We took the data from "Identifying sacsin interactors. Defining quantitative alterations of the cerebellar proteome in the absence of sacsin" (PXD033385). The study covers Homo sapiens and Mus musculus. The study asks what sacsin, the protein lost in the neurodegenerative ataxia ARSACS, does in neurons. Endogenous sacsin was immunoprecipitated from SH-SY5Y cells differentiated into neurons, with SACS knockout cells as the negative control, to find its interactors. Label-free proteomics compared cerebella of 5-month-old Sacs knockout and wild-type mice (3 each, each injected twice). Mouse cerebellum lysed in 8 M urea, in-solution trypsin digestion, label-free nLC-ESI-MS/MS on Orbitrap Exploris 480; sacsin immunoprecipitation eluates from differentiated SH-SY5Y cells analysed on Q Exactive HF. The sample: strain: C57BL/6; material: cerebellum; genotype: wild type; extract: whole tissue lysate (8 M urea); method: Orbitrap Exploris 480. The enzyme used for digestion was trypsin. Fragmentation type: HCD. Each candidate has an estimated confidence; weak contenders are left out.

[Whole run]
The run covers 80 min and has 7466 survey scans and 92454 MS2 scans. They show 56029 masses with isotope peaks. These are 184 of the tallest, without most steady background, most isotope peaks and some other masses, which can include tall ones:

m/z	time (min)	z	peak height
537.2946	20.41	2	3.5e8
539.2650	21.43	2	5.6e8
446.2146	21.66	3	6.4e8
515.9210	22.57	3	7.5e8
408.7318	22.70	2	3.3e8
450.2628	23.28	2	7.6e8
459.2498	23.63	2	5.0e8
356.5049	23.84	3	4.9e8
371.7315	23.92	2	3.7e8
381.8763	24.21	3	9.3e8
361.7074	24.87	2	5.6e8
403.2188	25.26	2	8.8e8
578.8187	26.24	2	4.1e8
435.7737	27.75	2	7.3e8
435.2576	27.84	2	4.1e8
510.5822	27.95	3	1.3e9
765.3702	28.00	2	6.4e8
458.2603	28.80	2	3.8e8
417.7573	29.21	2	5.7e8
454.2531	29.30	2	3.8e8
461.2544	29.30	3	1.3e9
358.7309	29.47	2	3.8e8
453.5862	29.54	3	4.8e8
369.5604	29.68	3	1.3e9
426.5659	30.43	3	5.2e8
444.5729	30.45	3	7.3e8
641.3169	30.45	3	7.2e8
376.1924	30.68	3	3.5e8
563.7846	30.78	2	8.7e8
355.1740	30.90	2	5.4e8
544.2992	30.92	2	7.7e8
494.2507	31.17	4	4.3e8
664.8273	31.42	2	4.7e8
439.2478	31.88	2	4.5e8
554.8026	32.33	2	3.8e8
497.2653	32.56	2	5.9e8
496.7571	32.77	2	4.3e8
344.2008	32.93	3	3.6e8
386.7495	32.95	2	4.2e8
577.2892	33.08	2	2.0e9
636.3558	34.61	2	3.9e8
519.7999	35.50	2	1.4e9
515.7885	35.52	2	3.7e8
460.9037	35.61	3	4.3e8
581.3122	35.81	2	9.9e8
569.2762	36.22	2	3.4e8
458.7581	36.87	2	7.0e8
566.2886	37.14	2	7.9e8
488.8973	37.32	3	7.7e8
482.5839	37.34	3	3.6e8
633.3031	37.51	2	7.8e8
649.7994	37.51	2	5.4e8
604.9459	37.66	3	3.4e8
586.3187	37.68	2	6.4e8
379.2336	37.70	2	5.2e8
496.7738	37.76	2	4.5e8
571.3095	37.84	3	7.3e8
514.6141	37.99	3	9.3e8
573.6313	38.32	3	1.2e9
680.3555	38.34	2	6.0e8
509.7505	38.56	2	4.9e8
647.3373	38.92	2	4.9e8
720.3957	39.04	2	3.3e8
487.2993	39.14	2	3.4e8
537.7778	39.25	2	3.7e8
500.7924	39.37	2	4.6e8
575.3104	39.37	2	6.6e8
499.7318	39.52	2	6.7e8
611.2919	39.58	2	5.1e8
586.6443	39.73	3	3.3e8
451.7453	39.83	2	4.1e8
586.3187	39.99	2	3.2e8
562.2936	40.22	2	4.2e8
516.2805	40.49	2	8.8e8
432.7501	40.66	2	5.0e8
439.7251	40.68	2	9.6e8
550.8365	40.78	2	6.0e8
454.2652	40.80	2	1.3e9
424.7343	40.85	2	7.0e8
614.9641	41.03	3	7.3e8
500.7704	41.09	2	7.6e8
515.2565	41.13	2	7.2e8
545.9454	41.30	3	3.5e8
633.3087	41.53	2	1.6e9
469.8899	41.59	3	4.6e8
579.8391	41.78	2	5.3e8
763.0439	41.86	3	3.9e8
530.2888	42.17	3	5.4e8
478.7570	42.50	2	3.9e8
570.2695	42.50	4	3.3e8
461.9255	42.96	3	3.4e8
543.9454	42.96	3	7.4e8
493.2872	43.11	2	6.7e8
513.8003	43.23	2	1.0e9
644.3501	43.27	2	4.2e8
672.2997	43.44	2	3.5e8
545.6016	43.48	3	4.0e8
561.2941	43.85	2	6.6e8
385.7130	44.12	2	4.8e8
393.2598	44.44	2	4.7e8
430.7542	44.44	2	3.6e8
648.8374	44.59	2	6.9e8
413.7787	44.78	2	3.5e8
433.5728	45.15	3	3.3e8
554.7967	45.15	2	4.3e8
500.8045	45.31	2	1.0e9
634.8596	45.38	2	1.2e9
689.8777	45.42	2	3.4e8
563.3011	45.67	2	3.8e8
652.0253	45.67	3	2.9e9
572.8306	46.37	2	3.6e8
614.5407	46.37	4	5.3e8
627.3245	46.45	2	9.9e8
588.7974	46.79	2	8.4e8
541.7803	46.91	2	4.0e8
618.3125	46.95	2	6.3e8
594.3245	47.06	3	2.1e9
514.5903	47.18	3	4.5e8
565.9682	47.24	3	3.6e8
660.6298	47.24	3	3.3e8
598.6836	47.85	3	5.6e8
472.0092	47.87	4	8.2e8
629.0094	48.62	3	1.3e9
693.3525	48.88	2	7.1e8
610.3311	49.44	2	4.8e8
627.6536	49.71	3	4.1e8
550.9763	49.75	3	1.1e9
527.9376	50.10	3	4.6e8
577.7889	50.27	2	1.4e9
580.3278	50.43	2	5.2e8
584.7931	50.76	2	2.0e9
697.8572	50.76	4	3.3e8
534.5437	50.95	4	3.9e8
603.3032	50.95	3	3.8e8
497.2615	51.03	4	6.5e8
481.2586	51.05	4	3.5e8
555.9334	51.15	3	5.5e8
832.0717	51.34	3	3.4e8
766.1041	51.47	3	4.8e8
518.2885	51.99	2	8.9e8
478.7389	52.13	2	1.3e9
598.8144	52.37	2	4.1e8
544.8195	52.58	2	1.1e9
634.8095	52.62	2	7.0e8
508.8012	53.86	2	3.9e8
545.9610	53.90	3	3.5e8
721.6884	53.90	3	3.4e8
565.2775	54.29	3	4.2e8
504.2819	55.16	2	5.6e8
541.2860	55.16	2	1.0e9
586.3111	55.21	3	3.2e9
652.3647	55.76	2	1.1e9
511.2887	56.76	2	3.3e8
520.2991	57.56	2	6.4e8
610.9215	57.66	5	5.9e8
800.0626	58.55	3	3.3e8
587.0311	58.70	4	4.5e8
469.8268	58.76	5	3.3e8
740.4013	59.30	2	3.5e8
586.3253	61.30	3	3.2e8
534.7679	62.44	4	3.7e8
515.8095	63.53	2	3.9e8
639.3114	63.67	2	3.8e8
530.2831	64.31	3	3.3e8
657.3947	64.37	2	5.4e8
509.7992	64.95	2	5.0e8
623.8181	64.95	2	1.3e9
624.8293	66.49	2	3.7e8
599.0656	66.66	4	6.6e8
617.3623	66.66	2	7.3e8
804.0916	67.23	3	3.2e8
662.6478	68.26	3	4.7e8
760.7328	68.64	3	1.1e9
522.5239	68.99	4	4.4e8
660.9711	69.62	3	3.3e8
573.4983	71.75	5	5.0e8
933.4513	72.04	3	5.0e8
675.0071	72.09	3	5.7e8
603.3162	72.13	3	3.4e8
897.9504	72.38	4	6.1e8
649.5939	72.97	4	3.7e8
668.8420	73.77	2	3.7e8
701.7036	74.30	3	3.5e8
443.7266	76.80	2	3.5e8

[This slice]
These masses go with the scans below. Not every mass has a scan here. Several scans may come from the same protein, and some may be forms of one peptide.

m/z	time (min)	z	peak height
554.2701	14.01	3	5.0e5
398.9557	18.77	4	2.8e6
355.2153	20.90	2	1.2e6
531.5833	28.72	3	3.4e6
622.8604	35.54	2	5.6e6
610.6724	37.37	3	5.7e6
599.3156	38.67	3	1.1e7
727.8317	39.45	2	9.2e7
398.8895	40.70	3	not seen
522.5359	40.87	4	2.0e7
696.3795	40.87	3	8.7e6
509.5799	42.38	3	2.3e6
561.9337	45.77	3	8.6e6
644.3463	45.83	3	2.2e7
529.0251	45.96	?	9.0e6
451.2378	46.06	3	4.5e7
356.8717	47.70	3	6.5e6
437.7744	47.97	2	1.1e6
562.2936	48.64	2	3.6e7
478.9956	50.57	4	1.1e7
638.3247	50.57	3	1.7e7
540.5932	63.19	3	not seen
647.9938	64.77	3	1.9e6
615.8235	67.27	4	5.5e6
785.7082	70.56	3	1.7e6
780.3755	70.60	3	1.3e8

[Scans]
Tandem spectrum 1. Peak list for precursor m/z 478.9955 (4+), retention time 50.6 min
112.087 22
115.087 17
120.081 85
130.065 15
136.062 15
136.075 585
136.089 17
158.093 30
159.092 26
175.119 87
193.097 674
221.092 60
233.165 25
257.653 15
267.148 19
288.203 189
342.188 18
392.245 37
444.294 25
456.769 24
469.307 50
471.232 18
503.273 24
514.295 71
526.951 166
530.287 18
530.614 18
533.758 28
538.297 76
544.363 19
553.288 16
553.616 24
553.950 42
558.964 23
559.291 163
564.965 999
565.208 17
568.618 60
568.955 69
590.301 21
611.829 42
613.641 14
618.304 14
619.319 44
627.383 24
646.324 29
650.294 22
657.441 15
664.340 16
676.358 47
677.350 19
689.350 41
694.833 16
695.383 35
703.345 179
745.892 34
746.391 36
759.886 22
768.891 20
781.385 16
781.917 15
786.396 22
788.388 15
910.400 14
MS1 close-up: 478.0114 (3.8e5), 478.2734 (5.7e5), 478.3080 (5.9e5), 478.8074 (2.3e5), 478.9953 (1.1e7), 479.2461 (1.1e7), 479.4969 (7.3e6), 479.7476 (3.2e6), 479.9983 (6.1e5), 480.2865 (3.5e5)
Matches:
  GYNAREFYERLPELR | almost certain
Matched peaks: 564.965 (y13+++), 193.097 (a2), 136.075 (immonium Y), 288.203 (y2), 526.951 (y12+++), 175.119 (y1), 120.081 (immonium F), 538.297 (y8++), 514.295 (y4), 221.092 (b2), 676.358 (y10++), 619.319 (y14+++), 611.829 (y9++), 392.245 (y6++), 746.391 (y11-NH3++ iso1), 745.892 (y11-NH3++), 158.093 (y1-NH3), 456.769 (y7++), 627.383 (y5), 503.273 (y11+++), 112.087 (immonium R-NH3), 342.188 (internal NAR), 471.232 (internal NARE), 257.653 (y4++)

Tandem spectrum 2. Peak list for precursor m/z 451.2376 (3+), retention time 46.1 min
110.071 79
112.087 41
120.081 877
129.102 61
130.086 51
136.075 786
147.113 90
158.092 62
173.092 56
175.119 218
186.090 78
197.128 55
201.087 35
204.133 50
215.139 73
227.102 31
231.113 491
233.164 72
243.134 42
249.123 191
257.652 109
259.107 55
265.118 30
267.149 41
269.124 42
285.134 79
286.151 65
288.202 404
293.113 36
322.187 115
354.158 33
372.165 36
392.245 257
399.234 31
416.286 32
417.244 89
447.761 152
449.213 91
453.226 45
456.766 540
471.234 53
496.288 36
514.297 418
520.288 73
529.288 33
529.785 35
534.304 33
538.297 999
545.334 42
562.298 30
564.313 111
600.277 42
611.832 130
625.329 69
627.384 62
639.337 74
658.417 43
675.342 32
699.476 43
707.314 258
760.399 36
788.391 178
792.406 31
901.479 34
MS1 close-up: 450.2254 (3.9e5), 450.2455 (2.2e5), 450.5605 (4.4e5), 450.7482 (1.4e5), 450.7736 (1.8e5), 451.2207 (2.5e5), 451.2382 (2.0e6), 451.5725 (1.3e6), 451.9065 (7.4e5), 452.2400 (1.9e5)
Against scan 1, the neutral mass is about 561.26 Da lighter. The peaks in common include that scan's y2, y4, y4++, y5, y6++, y7++, y8++ and y9++.
Matches:
  EFYERLPELR | almost certain
Matched peaks: 538.297 (y8++), 120.081 (immonium F), 136.075 (immonium Y), 456.766 (y7++), 514.297 (y4), 288.202 (y2), 707.314 (b5-H2O), 392.245 (y6++), 175.119 (y1), 249.123 (a2), 447.761 (y7-H2O++), 611.832 (y9++), 257.652 (y4++), 449.213 (internal YER), 417.244 (y3), 215.139 (internal EL-CO), 286.151 (internal ER), 627.384 (y5), 158.092 (y1-NH3), 259.107 (b2-H2O), 243.134 (internal EL), 112.087 (immonium R-NH3), 496.288 (y4-H2O), 293.113 (internal YE), 529.785 (y8-NH3++), 354.158 (b5-H2O++), 529.288 (y8-H2O++), 399.234 (y3-H2O), 227.102 (internal PE), 562.298 (internal YERL), 265.118 (internal YE-CO)
Further peaks fit a co-eluting peptide: HFSVEGQLEFR, charge 3, m/z 450.23; its peaks: 285.134 (b2), 322.187 (y2), 372.165 (b3), 471.234 (b4), 564.313 (y4), 600.277 (b5)

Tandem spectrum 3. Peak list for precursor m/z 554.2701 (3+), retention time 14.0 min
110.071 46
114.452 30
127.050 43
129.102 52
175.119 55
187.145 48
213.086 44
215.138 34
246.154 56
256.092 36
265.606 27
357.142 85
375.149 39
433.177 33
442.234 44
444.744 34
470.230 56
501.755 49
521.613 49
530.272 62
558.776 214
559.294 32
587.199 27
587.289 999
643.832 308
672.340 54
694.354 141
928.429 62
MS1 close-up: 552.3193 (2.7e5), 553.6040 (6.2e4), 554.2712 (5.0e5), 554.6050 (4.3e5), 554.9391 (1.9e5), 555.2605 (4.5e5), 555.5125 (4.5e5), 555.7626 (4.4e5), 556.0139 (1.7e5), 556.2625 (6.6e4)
Matches:
  GSETLGGGGGGAAGTREAR | almost certain
Matched peaks: 587.289 (y14++), 643.832 (y15++), 558.776 (y13++), 694.354 (y16++), 357.142 (b4-H2O), 530.272 (y12++), 470.230 (b5-H2O), 246.154 (y2), 175.119 (y1), 672.340 (y6-NH3), 501.755 (y11++), 187.145 (internal TL-CO), 127.050 (b2-H2O), 375.149 (b4), 256.092 (b3-H2O), 215.138 (internal TL), 444.744 (y9++)

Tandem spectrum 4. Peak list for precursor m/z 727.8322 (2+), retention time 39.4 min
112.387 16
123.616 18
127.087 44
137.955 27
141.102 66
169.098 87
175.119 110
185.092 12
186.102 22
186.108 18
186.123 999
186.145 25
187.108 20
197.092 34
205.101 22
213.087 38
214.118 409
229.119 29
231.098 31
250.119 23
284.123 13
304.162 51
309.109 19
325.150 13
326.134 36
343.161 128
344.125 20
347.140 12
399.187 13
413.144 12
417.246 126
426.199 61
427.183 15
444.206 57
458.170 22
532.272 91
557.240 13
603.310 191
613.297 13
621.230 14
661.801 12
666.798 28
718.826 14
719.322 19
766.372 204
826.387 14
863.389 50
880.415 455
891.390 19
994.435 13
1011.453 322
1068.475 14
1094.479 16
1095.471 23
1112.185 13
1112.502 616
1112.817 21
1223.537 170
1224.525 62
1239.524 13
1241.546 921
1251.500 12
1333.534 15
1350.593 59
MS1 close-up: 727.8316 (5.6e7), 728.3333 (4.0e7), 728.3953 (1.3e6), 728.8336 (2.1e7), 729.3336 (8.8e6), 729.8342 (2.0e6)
Matches:
  NVETMNYADIER | almost certain
Matched peaks: 186.123 (a2), 1241.546 (y10), 1112.502 (y9), 880.415 (y7), 214.118 (b2), 1011.453 (y8), 766.372 (y6), 603.310 (y5), 1223.537 (y10-H2O), 343.161 (b3), 417.246 (y3), 175.119 (y1), 532.272 (y4), 1224.525 (y10-NH3), 426.199 (b4-H2O), 444.206 (b4), 304.162 (y2), 863.389 (y7-NH3), 213.087 (internal ET-H2O), 326.134 (b3-NH3), 197.092 (b2-NH3), 231.098 (internal ET), 229.119 (internal VE), 1095.471 (y9-NH3), 719.322 (p-NH3++), 427.183 (b4-NH3), 718.826 (p-H2O++), 557.240 (b5-H2O), 994.435 (y8-NH3), 325.150 (b3-H2O), 347.140 (internal TMN), 661.801 (y11-H2O++)

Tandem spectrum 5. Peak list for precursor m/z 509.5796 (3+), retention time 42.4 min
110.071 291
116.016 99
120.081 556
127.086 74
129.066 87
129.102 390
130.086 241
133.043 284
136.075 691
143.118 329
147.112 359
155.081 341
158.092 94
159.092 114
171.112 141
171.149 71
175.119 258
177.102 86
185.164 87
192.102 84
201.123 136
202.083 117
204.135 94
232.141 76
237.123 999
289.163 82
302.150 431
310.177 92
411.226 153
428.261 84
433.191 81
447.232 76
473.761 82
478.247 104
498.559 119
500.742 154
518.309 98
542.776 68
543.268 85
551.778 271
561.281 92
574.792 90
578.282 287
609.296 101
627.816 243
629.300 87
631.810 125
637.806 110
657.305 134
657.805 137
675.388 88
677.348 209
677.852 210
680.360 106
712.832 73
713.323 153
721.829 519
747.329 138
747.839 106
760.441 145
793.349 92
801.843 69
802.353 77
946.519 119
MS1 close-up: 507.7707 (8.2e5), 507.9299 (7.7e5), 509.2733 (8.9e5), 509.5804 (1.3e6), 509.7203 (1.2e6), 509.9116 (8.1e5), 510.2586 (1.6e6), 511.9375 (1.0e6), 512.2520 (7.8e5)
Matches:
  TYNSDWHLVTYK | almost certain
Matched peaks: 237.123 (a2), 136.075 (immonium Y), 129.102 (y1-H2O), 147.112 (y1), 110.071 (immonium H), 130.086 (y1-NH3), 411.226 (y3), 760.441 (y6), 631.810 (y10++), 946.519 (y7), 159.092 (immonium W), 310.177 (y2), 574.792 (y9++), 473.761 (y7++)

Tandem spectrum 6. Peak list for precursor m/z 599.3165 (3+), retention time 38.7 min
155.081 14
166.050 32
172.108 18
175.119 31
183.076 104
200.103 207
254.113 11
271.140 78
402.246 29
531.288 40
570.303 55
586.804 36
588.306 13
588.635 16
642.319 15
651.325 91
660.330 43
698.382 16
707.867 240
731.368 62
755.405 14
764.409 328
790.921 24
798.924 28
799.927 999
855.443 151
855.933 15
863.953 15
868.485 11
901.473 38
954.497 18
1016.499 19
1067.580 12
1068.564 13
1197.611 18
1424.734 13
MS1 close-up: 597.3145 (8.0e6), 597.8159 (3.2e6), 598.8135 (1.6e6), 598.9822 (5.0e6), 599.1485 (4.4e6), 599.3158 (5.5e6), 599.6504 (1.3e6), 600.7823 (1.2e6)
Matches: unknown

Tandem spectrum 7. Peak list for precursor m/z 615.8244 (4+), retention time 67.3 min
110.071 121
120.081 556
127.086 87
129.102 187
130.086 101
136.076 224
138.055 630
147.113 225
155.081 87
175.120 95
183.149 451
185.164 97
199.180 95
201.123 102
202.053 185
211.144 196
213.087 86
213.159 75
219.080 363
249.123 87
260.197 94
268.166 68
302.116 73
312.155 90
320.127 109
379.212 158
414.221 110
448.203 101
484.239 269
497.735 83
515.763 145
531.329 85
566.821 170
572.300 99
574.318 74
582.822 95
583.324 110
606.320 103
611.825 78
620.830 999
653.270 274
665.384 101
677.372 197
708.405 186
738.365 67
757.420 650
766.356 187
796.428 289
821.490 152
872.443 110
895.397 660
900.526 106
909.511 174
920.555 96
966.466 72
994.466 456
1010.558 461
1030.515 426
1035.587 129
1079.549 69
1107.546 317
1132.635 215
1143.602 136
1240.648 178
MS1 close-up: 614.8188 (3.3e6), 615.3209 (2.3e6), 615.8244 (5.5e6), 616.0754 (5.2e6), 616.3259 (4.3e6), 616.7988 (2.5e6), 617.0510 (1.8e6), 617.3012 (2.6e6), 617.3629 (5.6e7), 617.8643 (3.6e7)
Matches:
  MRDSYIEVLLPLGTDPELRDK | almost certain
Matched peaks: 620.830 (y11++), 895.397 (b7), 757.420 (y6), 994.466 (b8), 183.149 (internal LP-CO), 1030.515 (y9), 1107.546 (b9), 653.270 (b5), 484.239 (internal PLGTD), 147.113 (y1), 136.076 (immonium Y), 677.372 (y12++), 211.144 (internal LP), 766.356 (b6), 129.102 (y1-H2O), 1240.648 (y11), 379.212 (y6++), 515.763 (y9++), 1143.602 (y10), 414.221 (y11+++), 872.443 (y7), 448.203 (b7++), 130.086 (y1-NH3), 572.300 (y10++), 185.164 (internal VL-CO), 213.087 (internal DP), 531.329 (y4), 497.735 (b8++), 611.825 (y11-H2O++), 213.159 (internal VL), 966.466 (a8), 1079.549 (a9), 268.166 (internal PLG), 738.365 (a6)
Further peaks fit a co-eluting peptide: AM[Oxidation]TLMEYLIK, charge 2, m/z 614.82; its peaks: 219.080 (b2), 260.197 (y2), 320.127 (b3), 665.384 (y5), 796.428 (y6), 909.511 (y7), 1010.558 (y8)

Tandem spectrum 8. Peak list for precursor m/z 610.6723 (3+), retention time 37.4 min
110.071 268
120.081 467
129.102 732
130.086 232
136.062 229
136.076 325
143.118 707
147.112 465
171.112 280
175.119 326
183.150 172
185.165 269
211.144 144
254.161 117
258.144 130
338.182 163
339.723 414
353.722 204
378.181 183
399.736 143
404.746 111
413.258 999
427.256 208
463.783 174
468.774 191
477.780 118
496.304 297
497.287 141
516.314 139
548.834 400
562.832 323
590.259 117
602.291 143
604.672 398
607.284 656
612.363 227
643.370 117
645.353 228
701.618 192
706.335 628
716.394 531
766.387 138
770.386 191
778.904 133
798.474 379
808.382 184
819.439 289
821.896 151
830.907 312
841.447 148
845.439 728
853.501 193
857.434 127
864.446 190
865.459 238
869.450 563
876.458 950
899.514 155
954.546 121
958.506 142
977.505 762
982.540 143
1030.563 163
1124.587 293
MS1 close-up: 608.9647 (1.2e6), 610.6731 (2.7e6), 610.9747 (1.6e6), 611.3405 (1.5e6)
Matches:
  RPNKPLFTGLVTQCQK | almost certain
Matched peaks: 876.458 (y8), 977.505 (y9), 129.102 (y1-H2O), 607.284 (y5), 120.081 (immonium F), 147.112 (y1), 604.672 (p-H2O+++), 562.832 (b10++), 496.304 (b4), 1124.587 (y10), 819.439 (y7), 130.086 (y1-NH3), 612.363 (b11++), 427.256 (b7++), 353.722 (b6++), 853.501 (b7), 468.774 (b8-H2O++), 378.181 (y3), 497.287 (b9-H2O++), 258.144 (y2-NH3), 954.546 (b8), 477.780 (b8++), 254.161 (b2), 590.259 (y5-NH3)

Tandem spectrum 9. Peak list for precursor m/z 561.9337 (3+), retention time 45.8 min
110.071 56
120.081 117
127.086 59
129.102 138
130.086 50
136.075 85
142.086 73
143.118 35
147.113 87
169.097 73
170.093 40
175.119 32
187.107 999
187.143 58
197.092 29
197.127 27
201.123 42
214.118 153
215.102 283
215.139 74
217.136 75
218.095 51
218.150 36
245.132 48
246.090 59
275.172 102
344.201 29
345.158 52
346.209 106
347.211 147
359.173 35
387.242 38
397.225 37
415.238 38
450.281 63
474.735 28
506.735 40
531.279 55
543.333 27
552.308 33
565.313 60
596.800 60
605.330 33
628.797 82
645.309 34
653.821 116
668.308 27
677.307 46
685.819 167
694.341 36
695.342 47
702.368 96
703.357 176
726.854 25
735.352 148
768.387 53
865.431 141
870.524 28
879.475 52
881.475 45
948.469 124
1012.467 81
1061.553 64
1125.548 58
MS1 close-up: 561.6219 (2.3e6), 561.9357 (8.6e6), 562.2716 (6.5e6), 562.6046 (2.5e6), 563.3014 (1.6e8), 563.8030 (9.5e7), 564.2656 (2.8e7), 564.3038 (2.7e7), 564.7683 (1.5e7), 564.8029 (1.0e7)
Matches:
  DVVNMLM[Oxidation]YHDRFK | highly likely
Matched peaks: 187.107 (a2), 215.102 (b2), 703.357 (y11-CH4SO++), 685.819 (y10++), 214.118 (internal VN), 735.352 (y11++), 865.431 (y6), 129.102 (y1-H2O), 948.469 (y7-CH4SO), 120.081 (immonium F), 653.821 (y10-CH4SO++), 702.368 (y5), 147.113 (y1), 136.075 (immonium Y), 628.797 (y9++), 1012.467 (y7), 217.136 (internal ML-CO), 1061.553 (y8-CH4SO), 450.281 (y3), 565.313 (y4), 596.800 (y9-CH4SO++), 246.090 (internal NM), 1125.548 (y8), 110.071 (immonium H), 345.158 (internal VNM), 218.095 (internal NM-CO), 130.086 (y1-NH3), 245.132 (internal ML), 677.307 (y10-NH3++), 506.735 (y7++), 359.173 (internal NML), 197.092 (b2-H2O), 474.735 (y7-CH4SO++)

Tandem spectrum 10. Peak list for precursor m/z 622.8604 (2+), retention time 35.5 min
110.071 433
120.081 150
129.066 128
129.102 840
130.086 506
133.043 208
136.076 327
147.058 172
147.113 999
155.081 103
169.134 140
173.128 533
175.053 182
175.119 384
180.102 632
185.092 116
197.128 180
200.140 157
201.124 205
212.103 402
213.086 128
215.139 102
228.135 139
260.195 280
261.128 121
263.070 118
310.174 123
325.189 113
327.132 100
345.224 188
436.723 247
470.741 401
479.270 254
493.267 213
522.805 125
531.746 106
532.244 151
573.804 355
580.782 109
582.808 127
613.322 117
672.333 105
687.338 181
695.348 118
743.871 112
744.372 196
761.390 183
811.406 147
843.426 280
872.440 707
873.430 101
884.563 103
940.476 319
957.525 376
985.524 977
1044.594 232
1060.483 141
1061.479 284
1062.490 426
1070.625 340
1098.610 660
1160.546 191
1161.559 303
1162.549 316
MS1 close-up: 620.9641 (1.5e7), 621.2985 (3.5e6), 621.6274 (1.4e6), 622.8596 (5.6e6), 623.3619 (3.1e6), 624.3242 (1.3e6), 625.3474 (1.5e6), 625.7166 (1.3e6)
Matches:
  SLC[Carbamidomethyl]LRQNLIK | almost certain
Matched peaks: 147.113 (y1), 985.524 (b8), 129.102 (y1-H2O), 872.440 (b7), 1098.610 (b9), 173.128 (a2), 130.086 (y1-NH3), 957.525 (a8), 260.195 (y2), 436.723 (b7++), 1044.594 (y8), 493.267 (b8++), 133.043 (immonium C(cam)), 201.124 (b2), 522.805 (y8++), 884.563 (y7)

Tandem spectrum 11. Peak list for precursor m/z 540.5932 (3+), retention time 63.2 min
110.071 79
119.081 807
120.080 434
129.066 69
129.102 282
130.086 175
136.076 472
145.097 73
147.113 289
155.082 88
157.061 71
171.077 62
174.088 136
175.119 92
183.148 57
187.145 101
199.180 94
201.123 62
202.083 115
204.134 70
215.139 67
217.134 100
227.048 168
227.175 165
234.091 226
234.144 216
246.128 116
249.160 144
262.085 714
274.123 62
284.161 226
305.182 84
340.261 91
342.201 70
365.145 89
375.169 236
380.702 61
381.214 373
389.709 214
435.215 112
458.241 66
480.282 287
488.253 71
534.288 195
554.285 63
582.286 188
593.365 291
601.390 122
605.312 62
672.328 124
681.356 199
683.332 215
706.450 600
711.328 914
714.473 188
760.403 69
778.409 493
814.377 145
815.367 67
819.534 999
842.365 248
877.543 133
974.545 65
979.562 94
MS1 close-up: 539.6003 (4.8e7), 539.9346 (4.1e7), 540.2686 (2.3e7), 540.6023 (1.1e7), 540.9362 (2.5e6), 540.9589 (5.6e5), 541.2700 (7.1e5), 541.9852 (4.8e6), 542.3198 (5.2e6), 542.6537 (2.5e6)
Matches:
  RFMFEMPFTQTGK | almost certain
Matched peaks: 711.328 (b5), 778.409 (y7), 120.080 (immonium F), 147.113 (y1), 129.102 (y1-H2O), 842.365 (b6), 683.332 (a5), 389.709 (y7++), 681.356 (y6), 534.288 (y5), 582.286 (b4), 130.086 (y1-NH3), 814.377 (a6), 435.215 (b3), 305.182 (y3), 204.134 (y2), 760.403 (y7-H2O), 380.702 (y7-H2O++)

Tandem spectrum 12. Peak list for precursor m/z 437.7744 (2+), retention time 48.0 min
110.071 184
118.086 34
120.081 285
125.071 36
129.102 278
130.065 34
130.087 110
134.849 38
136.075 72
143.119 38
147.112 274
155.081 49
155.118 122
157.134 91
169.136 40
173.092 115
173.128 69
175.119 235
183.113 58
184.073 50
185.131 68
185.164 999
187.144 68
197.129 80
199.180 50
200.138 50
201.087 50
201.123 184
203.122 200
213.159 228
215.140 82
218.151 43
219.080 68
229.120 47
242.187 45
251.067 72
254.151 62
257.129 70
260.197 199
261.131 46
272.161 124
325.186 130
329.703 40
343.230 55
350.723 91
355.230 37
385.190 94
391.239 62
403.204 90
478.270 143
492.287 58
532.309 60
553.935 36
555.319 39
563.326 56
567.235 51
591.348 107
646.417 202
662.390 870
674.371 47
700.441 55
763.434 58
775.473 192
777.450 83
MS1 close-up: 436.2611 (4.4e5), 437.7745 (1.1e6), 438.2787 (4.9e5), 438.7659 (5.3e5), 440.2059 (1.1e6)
Matches:
  VIAISMLK | almost certain
Matched peaks: 185.164 (a2), 662.390 (y6), 129.102 (y1-H2O), 147.112 (y1), 213.159 (b2), 260.197 (y2), 775.473 (y7), 201.123 (internal IS), 478.270 (y4), 272.161 (internal AIS), 130.087 (y1-NH3), 591.348 (y5), 173.128 (internal IS-CO), 219.080 (internal SM), 391.239 (y3), 254.151 (internal AIS-H2O), 183.113 (internal IS-H2O), 242.187 (y2-H2O)

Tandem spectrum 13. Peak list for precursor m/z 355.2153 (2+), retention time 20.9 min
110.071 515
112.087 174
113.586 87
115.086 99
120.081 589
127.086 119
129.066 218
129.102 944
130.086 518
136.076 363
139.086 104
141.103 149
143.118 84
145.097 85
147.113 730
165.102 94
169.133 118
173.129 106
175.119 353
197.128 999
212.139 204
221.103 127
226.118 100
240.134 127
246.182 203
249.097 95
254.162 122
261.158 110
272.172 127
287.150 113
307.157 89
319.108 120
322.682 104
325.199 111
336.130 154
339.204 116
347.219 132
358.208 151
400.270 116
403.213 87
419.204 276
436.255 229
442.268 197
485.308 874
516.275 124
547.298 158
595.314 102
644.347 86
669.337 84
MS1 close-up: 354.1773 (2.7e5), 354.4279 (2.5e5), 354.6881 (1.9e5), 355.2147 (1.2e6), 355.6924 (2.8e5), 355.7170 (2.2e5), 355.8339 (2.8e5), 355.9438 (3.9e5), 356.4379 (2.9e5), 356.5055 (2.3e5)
Matches: no peptide assigned

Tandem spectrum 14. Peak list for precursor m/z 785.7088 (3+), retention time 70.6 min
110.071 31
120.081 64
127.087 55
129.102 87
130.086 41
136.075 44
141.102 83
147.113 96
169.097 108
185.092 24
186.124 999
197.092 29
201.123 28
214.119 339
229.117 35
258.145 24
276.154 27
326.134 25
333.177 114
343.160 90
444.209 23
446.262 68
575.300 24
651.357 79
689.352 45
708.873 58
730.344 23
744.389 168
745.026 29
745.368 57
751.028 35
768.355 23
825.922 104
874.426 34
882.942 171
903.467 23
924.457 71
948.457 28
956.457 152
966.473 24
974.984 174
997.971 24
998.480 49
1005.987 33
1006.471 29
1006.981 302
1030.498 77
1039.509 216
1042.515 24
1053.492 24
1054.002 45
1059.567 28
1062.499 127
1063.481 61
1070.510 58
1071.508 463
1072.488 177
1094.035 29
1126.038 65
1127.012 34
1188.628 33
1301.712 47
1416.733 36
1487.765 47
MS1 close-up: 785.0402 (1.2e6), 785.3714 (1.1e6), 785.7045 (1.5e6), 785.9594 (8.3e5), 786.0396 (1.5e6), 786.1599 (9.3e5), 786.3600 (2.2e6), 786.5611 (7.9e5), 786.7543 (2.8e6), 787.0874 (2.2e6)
Against scan 4, this peptide measures about 900.45 Da heavier. Shared peaks include that scan's b2, b3 and b4.
Matches:
  NVETM[Oxidation]NYADIERTINELGEK | almost certain
Matched peaks: 186.124 (a2), 1071.508 (y18++), 214.119 (b2), 1006.981 (y17++), 1039.509 (y18-CH4SO++), 974.984 (y17-CH4SO++), 882.942 (y15++), 744.389 (y13++), 956.457 (y16++), 1062.499 (y18-H2O++), 333.177 (y3), 825.922 (y14++), 147.113 (y1), 343.160 (b3), 129.102 (y1-H2O), 651.357 (y11++), 924.457 (y16-CH4SO++), 446.262 (y4), 708.873 (y12++), 998.480 (y17-NH3++), 1487.765 (y13), 1301.712 (y11), 689.352 (y6), 136.075 (immonium Y), 130.086 (y1-NH3), 1416.733 (y12), 229.117 (internal VE), 874.426 (y15-NH3++), 1188.628 (y10), 197.092 (b2-NH3), 1059.567 (y9), 201.123 (internal VE-CO), 276.154 (y2), 326.134 (b3-NH3), 575.300 (y5), 258.145 (y2-H2O), 997.971 (y17-H2O++), 768.355 (b13-H2O++), 903.467 (y8), 444.209 (b4)

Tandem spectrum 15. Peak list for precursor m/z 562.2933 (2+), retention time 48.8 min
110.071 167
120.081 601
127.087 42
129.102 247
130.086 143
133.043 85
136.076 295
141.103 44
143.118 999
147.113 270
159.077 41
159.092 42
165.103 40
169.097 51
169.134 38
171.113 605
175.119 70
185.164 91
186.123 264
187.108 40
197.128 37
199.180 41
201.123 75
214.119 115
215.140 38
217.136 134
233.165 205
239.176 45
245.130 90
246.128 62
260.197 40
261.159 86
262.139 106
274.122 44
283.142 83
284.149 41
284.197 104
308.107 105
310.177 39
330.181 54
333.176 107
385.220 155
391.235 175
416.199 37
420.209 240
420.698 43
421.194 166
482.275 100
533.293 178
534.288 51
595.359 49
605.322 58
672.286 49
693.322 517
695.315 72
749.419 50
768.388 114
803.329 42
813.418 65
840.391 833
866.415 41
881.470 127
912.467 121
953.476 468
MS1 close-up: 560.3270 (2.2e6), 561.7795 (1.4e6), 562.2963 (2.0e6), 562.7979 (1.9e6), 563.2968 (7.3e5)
Matches:
  AVIFC[Carbamidomethyl]LSADK | almost certain
Matched peaks: 143.118 (a2), 840.391 (y7), 171.113 (b2), 120.081 (immonium F), 693.322 (y6), 953.476 (y8), 147.113 (y1), 129.102 (y1-H2O), 420.209 (y4), 233.165 (internal IF-CO), 533.293 (y5), 130.086 (y1-NH3), 333.176 (y3), 262.139 (y2), 308.107 (internal FC[Carbamidomethyl]), 284.197 (b3), 261.159 (internal IF), 133.043 (immonium C(cam)), 201.123 (internal LS), 246.128 (internal C[Carbamidomethyl]L-CO), 274.122 (internal C[Carbamidomethyl]L), 420.698 (y7++), 159.077 (internal SA)

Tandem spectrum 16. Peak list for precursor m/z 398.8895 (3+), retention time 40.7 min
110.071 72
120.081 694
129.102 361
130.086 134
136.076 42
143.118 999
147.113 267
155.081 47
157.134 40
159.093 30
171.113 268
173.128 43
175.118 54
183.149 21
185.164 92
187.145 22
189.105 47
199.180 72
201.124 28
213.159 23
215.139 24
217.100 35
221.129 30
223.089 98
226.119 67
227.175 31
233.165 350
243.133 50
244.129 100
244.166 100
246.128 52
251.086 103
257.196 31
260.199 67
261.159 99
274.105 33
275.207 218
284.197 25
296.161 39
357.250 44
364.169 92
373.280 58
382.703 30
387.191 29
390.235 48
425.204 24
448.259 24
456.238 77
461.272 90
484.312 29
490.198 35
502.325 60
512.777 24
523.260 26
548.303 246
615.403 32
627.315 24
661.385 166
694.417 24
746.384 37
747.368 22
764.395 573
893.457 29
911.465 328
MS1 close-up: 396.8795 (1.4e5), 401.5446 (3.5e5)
Compared with scan 15, the neutral mass is about 71.07 Da heavier. The peaks in common include scan 15's b2, b3 and y1. Shifted by that mass, divided by the ion's charge: that scan's y6 to 764.395 (y7 here), y7 to 911.465 (y8 here), y7++ to 456.238 (y8++ here).
Matches:
  AVIFCLSADKK | almost certain
Matched peaks: 143.118 (a2), 120.081 (immonium F), 764.395 (y7), 129.102 (y1-H2O), 233.165 (internal IF-CO), 911.465 (y8), 171.113 (b2), 147.113 (y1), 548.303 (y5), 275.207 (y2), 661.385 (y6), 130.086 (y1-NH3), 251.086 (internal FC), 244.129 (internal DK), 261.159 (internal IF), 223.089 (internal FC-CO), 185.164 (internal VI-CO), 364.169 (internal IFC), 461.272 (y4), 456.238 (y8++), 390.235 (y3), 189.105 (internal CL-CO), 173.128 (internal LS-CO), 746.384 (y7-H2O), 217.100 (internal CL), 274.105 (internal SAD), 257.196 (y2-H2O), 382.703 (y7++), 893.457 (y8-H2O), 201.124 (internal LS), 284.197 (b3), 512.777 (y9++), 213.159 (internal VI), 747.368 (y7-NH3)

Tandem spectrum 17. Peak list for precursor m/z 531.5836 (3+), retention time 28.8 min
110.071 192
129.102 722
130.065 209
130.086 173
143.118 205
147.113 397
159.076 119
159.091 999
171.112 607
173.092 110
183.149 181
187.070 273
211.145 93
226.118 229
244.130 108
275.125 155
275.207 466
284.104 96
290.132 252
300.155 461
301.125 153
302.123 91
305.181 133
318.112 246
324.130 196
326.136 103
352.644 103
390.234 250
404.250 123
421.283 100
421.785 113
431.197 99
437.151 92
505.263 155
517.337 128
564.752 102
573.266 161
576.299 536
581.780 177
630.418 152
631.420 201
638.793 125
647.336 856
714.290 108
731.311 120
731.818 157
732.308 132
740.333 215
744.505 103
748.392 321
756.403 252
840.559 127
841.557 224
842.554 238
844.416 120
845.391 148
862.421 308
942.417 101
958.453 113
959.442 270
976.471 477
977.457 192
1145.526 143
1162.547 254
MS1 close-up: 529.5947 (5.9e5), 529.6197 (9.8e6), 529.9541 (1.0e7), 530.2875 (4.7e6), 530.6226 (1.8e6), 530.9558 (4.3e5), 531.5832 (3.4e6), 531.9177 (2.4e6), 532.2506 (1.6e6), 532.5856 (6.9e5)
Matches: no peptide assigned

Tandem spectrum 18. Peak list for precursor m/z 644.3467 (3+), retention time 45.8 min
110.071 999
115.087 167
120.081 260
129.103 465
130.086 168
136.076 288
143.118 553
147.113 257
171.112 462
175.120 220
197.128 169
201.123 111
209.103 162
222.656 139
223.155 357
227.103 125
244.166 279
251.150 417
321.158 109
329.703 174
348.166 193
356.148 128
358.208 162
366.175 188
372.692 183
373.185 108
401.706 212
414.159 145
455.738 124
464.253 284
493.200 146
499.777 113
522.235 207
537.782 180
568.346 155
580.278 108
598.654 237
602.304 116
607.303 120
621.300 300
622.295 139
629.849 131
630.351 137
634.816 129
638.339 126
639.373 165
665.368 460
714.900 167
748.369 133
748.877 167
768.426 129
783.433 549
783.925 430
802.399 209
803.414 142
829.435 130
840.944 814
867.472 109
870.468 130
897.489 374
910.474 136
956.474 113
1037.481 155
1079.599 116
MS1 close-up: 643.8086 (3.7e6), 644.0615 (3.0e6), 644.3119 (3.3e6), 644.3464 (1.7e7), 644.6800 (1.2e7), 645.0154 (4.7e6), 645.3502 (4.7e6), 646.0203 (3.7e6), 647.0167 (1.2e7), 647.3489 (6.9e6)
Matches:
  HLDHVAALFPGDVDRLR | almost certain
Matched peaks: 110.071 (immonium H), 840.944 (y15++), 143.118 (internal VA-CO), 783.433 (y14++), 171.112 (internal VA), 665.368 (y12++), 251.150 (b2), 897.489 (y16++), 223.155 (a2), 464.253 (y8++), 120.081 (immonium F), 175.120 (y1), 348.166 (b3-H2O), 366.175 (b3), 372.692 (b7++), 537.782 (y9++), 329.703 (y5++), 714.900 (y13++), 222.656 (y3++), 630.351 (y11++ iso1), 910.474 (y8-NH3), 629.849 (y11++), 638.339 (p-H2O+++), 455.738 (y8-NH3++), 602.304 (b5)

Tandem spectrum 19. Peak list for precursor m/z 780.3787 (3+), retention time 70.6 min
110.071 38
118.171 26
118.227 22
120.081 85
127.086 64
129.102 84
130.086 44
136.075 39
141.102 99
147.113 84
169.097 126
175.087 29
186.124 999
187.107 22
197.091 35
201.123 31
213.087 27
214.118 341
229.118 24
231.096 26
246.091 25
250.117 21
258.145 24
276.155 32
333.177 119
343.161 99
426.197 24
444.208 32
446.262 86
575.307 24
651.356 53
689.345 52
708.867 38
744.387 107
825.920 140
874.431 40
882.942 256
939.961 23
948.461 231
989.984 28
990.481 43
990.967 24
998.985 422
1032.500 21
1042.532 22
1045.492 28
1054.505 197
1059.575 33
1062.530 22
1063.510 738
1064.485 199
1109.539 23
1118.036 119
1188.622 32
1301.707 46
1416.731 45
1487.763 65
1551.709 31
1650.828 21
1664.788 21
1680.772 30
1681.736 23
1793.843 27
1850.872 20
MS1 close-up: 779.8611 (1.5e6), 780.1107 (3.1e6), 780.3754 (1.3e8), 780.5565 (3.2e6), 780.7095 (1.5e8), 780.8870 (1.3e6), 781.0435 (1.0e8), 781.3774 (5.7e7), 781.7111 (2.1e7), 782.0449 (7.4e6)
Against scan 14, the neutral mass is about 15.99 Da lighter. Recurring here: scan 14's y11, y11++, y12, y12++, y13, y13++, y14++ and y15++. Shifted by that mass, divided by the ion's charge: that scan's y16++ to 948.461, y17++ to 998.985, y18++ to 1063.510.
Matches:
  NVETMNYADIERTINELGEK | almost certain
Matched peaks: 186.124 (a2), 1063.510 (y18++), 998.985 (y17++), 214.118 (b2), 882.942 (y15++), 948.461 (y16++), 1054.505 (y18-H2O++), 825.920 (y14++), 333.177 (y3), 744.387 (y13++), 343.161 (b3), 446.262 (y4), 129.102 (y1-H2O), 147.113 (y1), 1487.763 (y13), 651.356 (y11++), 689.345 (y6), 1301.707 (y11), 1416.731 (y12), 130.086 (y1-NH3), 990.481 (y17-NH3++), 874.431 (y15-NH3++), 136.075 (immonium Y), 708.867 (y12++), 197.091 (b2-NH3), 1059.575 (y9), 276.155 (y2), 444.208 (b4), 1188.622 (y10), 201.123 (internal VE-CO), 989.984 (y17-H2O++), 213.087 (internal ET-H2O), 231.096 (internal ET), 246.091 (internal MN), 258.145 (y2-H2O), 575.307 (y5), 426.197 (b4-H2O), 229.118 (internal VE), 1650.828 (y14)

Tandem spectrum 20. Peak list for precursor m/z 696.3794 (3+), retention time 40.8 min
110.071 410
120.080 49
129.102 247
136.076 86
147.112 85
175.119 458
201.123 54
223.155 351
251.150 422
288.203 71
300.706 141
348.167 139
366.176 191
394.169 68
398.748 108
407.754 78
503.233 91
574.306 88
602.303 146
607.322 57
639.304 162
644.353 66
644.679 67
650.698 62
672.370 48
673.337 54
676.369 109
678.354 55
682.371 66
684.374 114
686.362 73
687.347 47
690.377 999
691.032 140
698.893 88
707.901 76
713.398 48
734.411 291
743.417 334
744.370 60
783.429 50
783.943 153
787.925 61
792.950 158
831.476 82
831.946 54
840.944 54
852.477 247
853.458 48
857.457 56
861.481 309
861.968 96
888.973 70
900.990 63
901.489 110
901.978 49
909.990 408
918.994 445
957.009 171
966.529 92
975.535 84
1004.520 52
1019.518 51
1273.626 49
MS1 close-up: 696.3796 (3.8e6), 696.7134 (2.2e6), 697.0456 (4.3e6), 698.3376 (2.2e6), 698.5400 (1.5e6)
Relative to scan 18, the neutral mass is about 156.10 Da heavier. The peaks in common include scan 18's b2, b3, b5 and y1. Moved by the same mass, divided by the ion's charge: scan 18's y3++ to 300.706 (y4++ here), y5++ to 407.754 (y6++ here), y11++ to 707.901 (y12++ here), y12++ to 743.417 (y13++ here), y13++ to 792.950 (y14++ here).
Matches:
  HLDHVAALFPGDVDRLRR | almost certain
Matched peaks: 690.377 (p-H2O+++), 175.119 (y1), 918.994 (y16++), 251.150 (b2), 110.071 (immonium H), 909.990 (y16-H2O++), 223.155 (a2), 743.417 (y13++), 861.481 (y15++), 734.411 (y13-H2O++), 852.477 (y15-H2O++), 366.176 (b3), 957.009 (b17++), 792.950 (y14++), 783.943 (y14-H2O++), 602.303 (b5), 300.706 (y4++), 348.167 (b3-H2O), 398.748 (y6-H2O++), 966.529 (y17-H2O++), 503.233 (b4), 698.893 (y12-H2O++), 574.306 (a5), 975.535 (y17++), 407.754 (y6++), 707.901 (y12++), 744.370 (b7), 607.322 (y10-NH3++), 857.457 (b8), 673.337 (b6), 1004.520 (b9), 120.080 (immonium F), 1273.626 (b12)

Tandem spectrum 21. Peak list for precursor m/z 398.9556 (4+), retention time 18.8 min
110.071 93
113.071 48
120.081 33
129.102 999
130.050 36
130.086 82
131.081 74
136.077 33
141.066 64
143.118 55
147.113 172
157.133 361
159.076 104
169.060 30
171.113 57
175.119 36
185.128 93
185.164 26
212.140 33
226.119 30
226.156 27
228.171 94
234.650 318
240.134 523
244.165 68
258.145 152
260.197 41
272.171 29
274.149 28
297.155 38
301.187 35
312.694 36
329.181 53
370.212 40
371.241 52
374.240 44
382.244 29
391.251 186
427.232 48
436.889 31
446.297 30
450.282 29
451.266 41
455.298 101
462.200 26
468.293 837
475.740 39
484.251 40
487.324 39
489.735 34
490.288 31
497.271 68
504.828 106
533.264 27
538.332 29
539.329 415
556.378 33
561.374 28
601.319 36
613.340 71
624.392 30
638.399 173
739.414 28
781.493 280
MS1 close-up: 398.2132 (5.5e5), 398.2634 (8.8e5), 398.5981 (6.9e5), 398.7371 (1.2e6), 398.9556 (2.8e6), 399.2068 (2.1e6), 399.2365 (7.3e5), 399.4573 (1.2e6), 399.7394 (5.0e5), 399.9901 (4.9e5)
Matches:
  [Glu->pyro-Glu]-EGVKTENNDHINLK | more likely than not
Matched peaks: 129.102 (y1-H2O), 240.134 (a3), 147.113 (y1), 110.071 (immonium H), 130.086 (y1-NH3), 497.271 (b5), 244.165 (y4++), 141.066 (a2), 427.232 (y7++), 374.240 (y3), 260.197 (y2), 484.251 (y8++), 370.212 (y6++), 475.740 (y8-NH3++), 487.324 (y4), 312.694 (y5++), 169.060 (b2), 739.414 (y6)

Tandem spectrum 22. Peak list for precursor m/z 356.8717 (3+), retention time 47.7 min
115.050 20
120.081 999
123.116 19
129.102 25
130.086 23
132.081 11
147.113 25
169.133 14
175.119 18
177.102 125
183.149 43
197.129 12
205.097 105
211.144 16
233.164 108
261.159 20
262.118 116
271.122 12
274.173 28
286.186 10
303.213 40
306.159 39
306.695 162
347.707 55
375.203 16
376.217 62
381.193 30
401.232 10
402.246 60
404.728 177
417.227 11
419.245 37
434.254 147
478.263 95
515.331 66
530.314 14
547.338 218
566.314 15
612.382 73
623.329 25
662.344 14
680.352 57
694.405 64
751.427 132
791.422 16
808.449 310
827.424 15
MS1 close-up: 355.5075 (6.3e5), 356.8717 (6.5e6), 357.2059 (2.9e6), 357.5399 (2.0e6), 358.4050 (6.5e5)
Matches:
  IFGGFLMRK | almost certain
Matched peaks: 120.081 (immonium F), 808.449 (y7), 547.338 (y4), 404.728 (y7++), 434.254 (y3), 751.427 (y6), 177.102 (internal FG-CO), 262.118 (internal FGG), 233.164 (a2), 205.097 (internal FG), 478.263 (y8++), 694.405 (y5), 376.217 (y6++), 347.707 (y5++), 303.213 (y2), 274.173 (y4++), 147.113 (y1), 129.102 (y1-H2O), 130.086 (y1-NH3), 261.159 (b2), 115.050 (internal GG), 791.422 (y7-NH3), 375.203 (b4), 530.314 (y4-NH3), 417.227 (y3-NH3), 286.186 (y2-NH3), 401.232 (internal LMR)

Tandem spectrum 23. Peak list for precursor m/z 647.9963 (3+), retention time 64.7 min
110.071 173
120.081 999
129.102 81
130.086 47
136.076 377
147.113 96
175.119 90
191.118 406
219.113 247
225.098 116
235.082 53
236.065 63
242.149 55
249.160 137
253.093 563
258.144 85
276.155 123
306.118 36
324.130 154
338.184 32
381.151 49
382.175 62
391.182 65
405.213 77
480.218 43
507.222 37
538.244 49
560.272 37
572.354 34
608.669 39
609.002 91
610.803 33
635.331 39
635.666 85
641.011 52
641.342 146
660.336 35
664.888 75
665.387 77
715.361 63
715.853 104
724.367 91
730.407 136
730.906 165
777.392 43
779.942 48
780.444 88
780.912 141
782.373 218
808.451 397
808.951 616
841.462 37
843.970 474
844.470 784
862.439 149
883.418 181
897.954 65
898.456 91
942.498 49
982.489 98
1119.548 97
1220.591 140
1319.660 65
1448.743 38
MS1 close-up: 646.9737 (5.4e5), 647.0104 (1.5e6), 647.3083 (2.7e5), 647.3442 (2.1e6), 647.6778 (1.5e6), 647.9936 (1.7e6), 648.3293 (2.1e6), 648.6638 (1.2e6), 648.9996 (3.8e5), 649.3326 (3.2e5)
Matches:
  FAYIQVTHVTPFFDEK | almost certain
Matched peaks: 120.081 (immonium F), 191.118 (a2), 136.076 (immonium Y), 219.113 (b2), 782.373 (y6), 883.418 (y7), 110.071 (immonium H), 862.439 (y14++), 780.912 (y13++), 1220.591 (y10), 276.155 (y2), 715.853 (y12-NH3++), 982.489 (y8), 1119.548 (y9), 147.113 (y1), 898.456 (y15++ iso1), 724.367 (y12++), 258.144 (y2-H2O), 129.102 (y1-H2O), 405.213 (internal YIQ), 1319.660 (y11), 897.954 (y15++), 391.182 (y3), 715.361 (y12-H2O++), 382.175 (b3), 242.149 (internal IQ), 538.244 (y4), 130.086 (y1-NH3), 507.222 (internal PFFD), 560.272 (y9++), 660.336 (y11++), 610.803 (y10++), 338.184 (internal VTH)

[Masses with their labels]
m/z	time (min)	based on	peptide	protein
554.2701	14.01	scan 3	GSETLGGGGGGAAGTREAR	Slc6a11
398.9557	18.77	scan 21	[Glu->pyro-Glu]-EGVKTENNDHINLK (uncertain)	Sumo2, if the peptide is right
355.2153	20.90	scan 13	unlabelled	-
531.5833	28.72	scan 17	unlabelled	-
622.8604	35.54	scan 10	SLC[Carbamidomethyl]LRQNLIK	Ppp1r7
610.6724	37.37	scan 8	RPNKPLFTGLVTQCQK	Naxe
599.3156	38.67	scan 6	unlabelled	-
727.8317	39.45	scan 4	NVETMNYADIER	Dlst
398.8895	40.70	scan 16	AVIFCLSADKK	Dstn
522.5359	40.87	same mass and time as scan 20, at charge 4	HLDHVAALFPGDVDRLRR	Pygb
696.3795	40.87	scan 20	HLDHVAALFPGDVDRLRR	Pygb
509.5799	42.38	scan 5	TYNSDWHLVTYK	Dock9
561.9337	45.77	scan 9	DVVNMLM[Oxidation]YHDRFK	Pygb
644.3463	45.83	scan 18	HLDHVAALFPGDVDRLR	Pygb
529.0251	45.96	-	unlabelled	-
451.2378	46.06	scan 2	EFYERLPELR	Pygb
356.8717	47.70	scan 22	IFGGFLMRK	Acot9 (or a close relative)
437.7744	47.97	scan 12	VIAISMLK	Dock9
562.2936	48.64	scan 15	AVIFC[Carbamidomethyl]LSADK	Dstn
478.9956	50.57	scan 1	GYNAREFYERLPELR	Pygb
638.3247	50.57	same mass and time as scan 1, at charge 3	GYNAREFYERLPELR	Pygb
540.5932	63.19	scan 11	RFMFEMPFTQTGK	Dock9
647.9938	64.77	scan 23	FAYIQVTHVTPFFDEK	Dock9
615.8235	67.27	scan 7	MRDSYIEVLLPLGTDPELRDK	Acot9
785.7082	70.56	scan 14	NVETM[Oxidation]NYADIERTINELGEK	Dlst
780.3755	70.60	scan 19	NVETMNYADIERTINELGEK	Dlst

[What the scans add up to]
- Scans 1, 2, 9, 18 and 20: 5 peptides of Glycogen phosphorylase, brain form (Pygb, Q8CI94). These scans cover residues 411-428, 726-740 and 761-773 of its 843 residues.
- Scans 4, 14 and 19: 2 peptides of Dihydrolipoyllysine-residue succinyltransferase component of 2-oxoglutarate dehydrogenase complex, mitochondrial (Dlst, Q9D2G2). These scans cover residues 335-354 of its 454 residues.
- Scans 5, 11, 12 and 23: 4 peptides of Dedicator of cytokinesis protein 9 (Dock9, Q8BIK4). These scans cover residues 127-138, 1143-1150, 1849-1864 and 1881-1893 of its 2055 residues.
- Scans 7 and 22: 2 peptides of Acyl-coenzyme A thioesterase 9, mitochondrial (Acot9, Q9R0X4). These scans cover residues 82-102 and 310-318 of its 439 residues. 1 of the peptides could also come from a close relative.
- Scans 15 and 16: 2 peptides of Destrin (Dstn, Q9R0P5). These scans cover residues 35-45 of its 165 residues.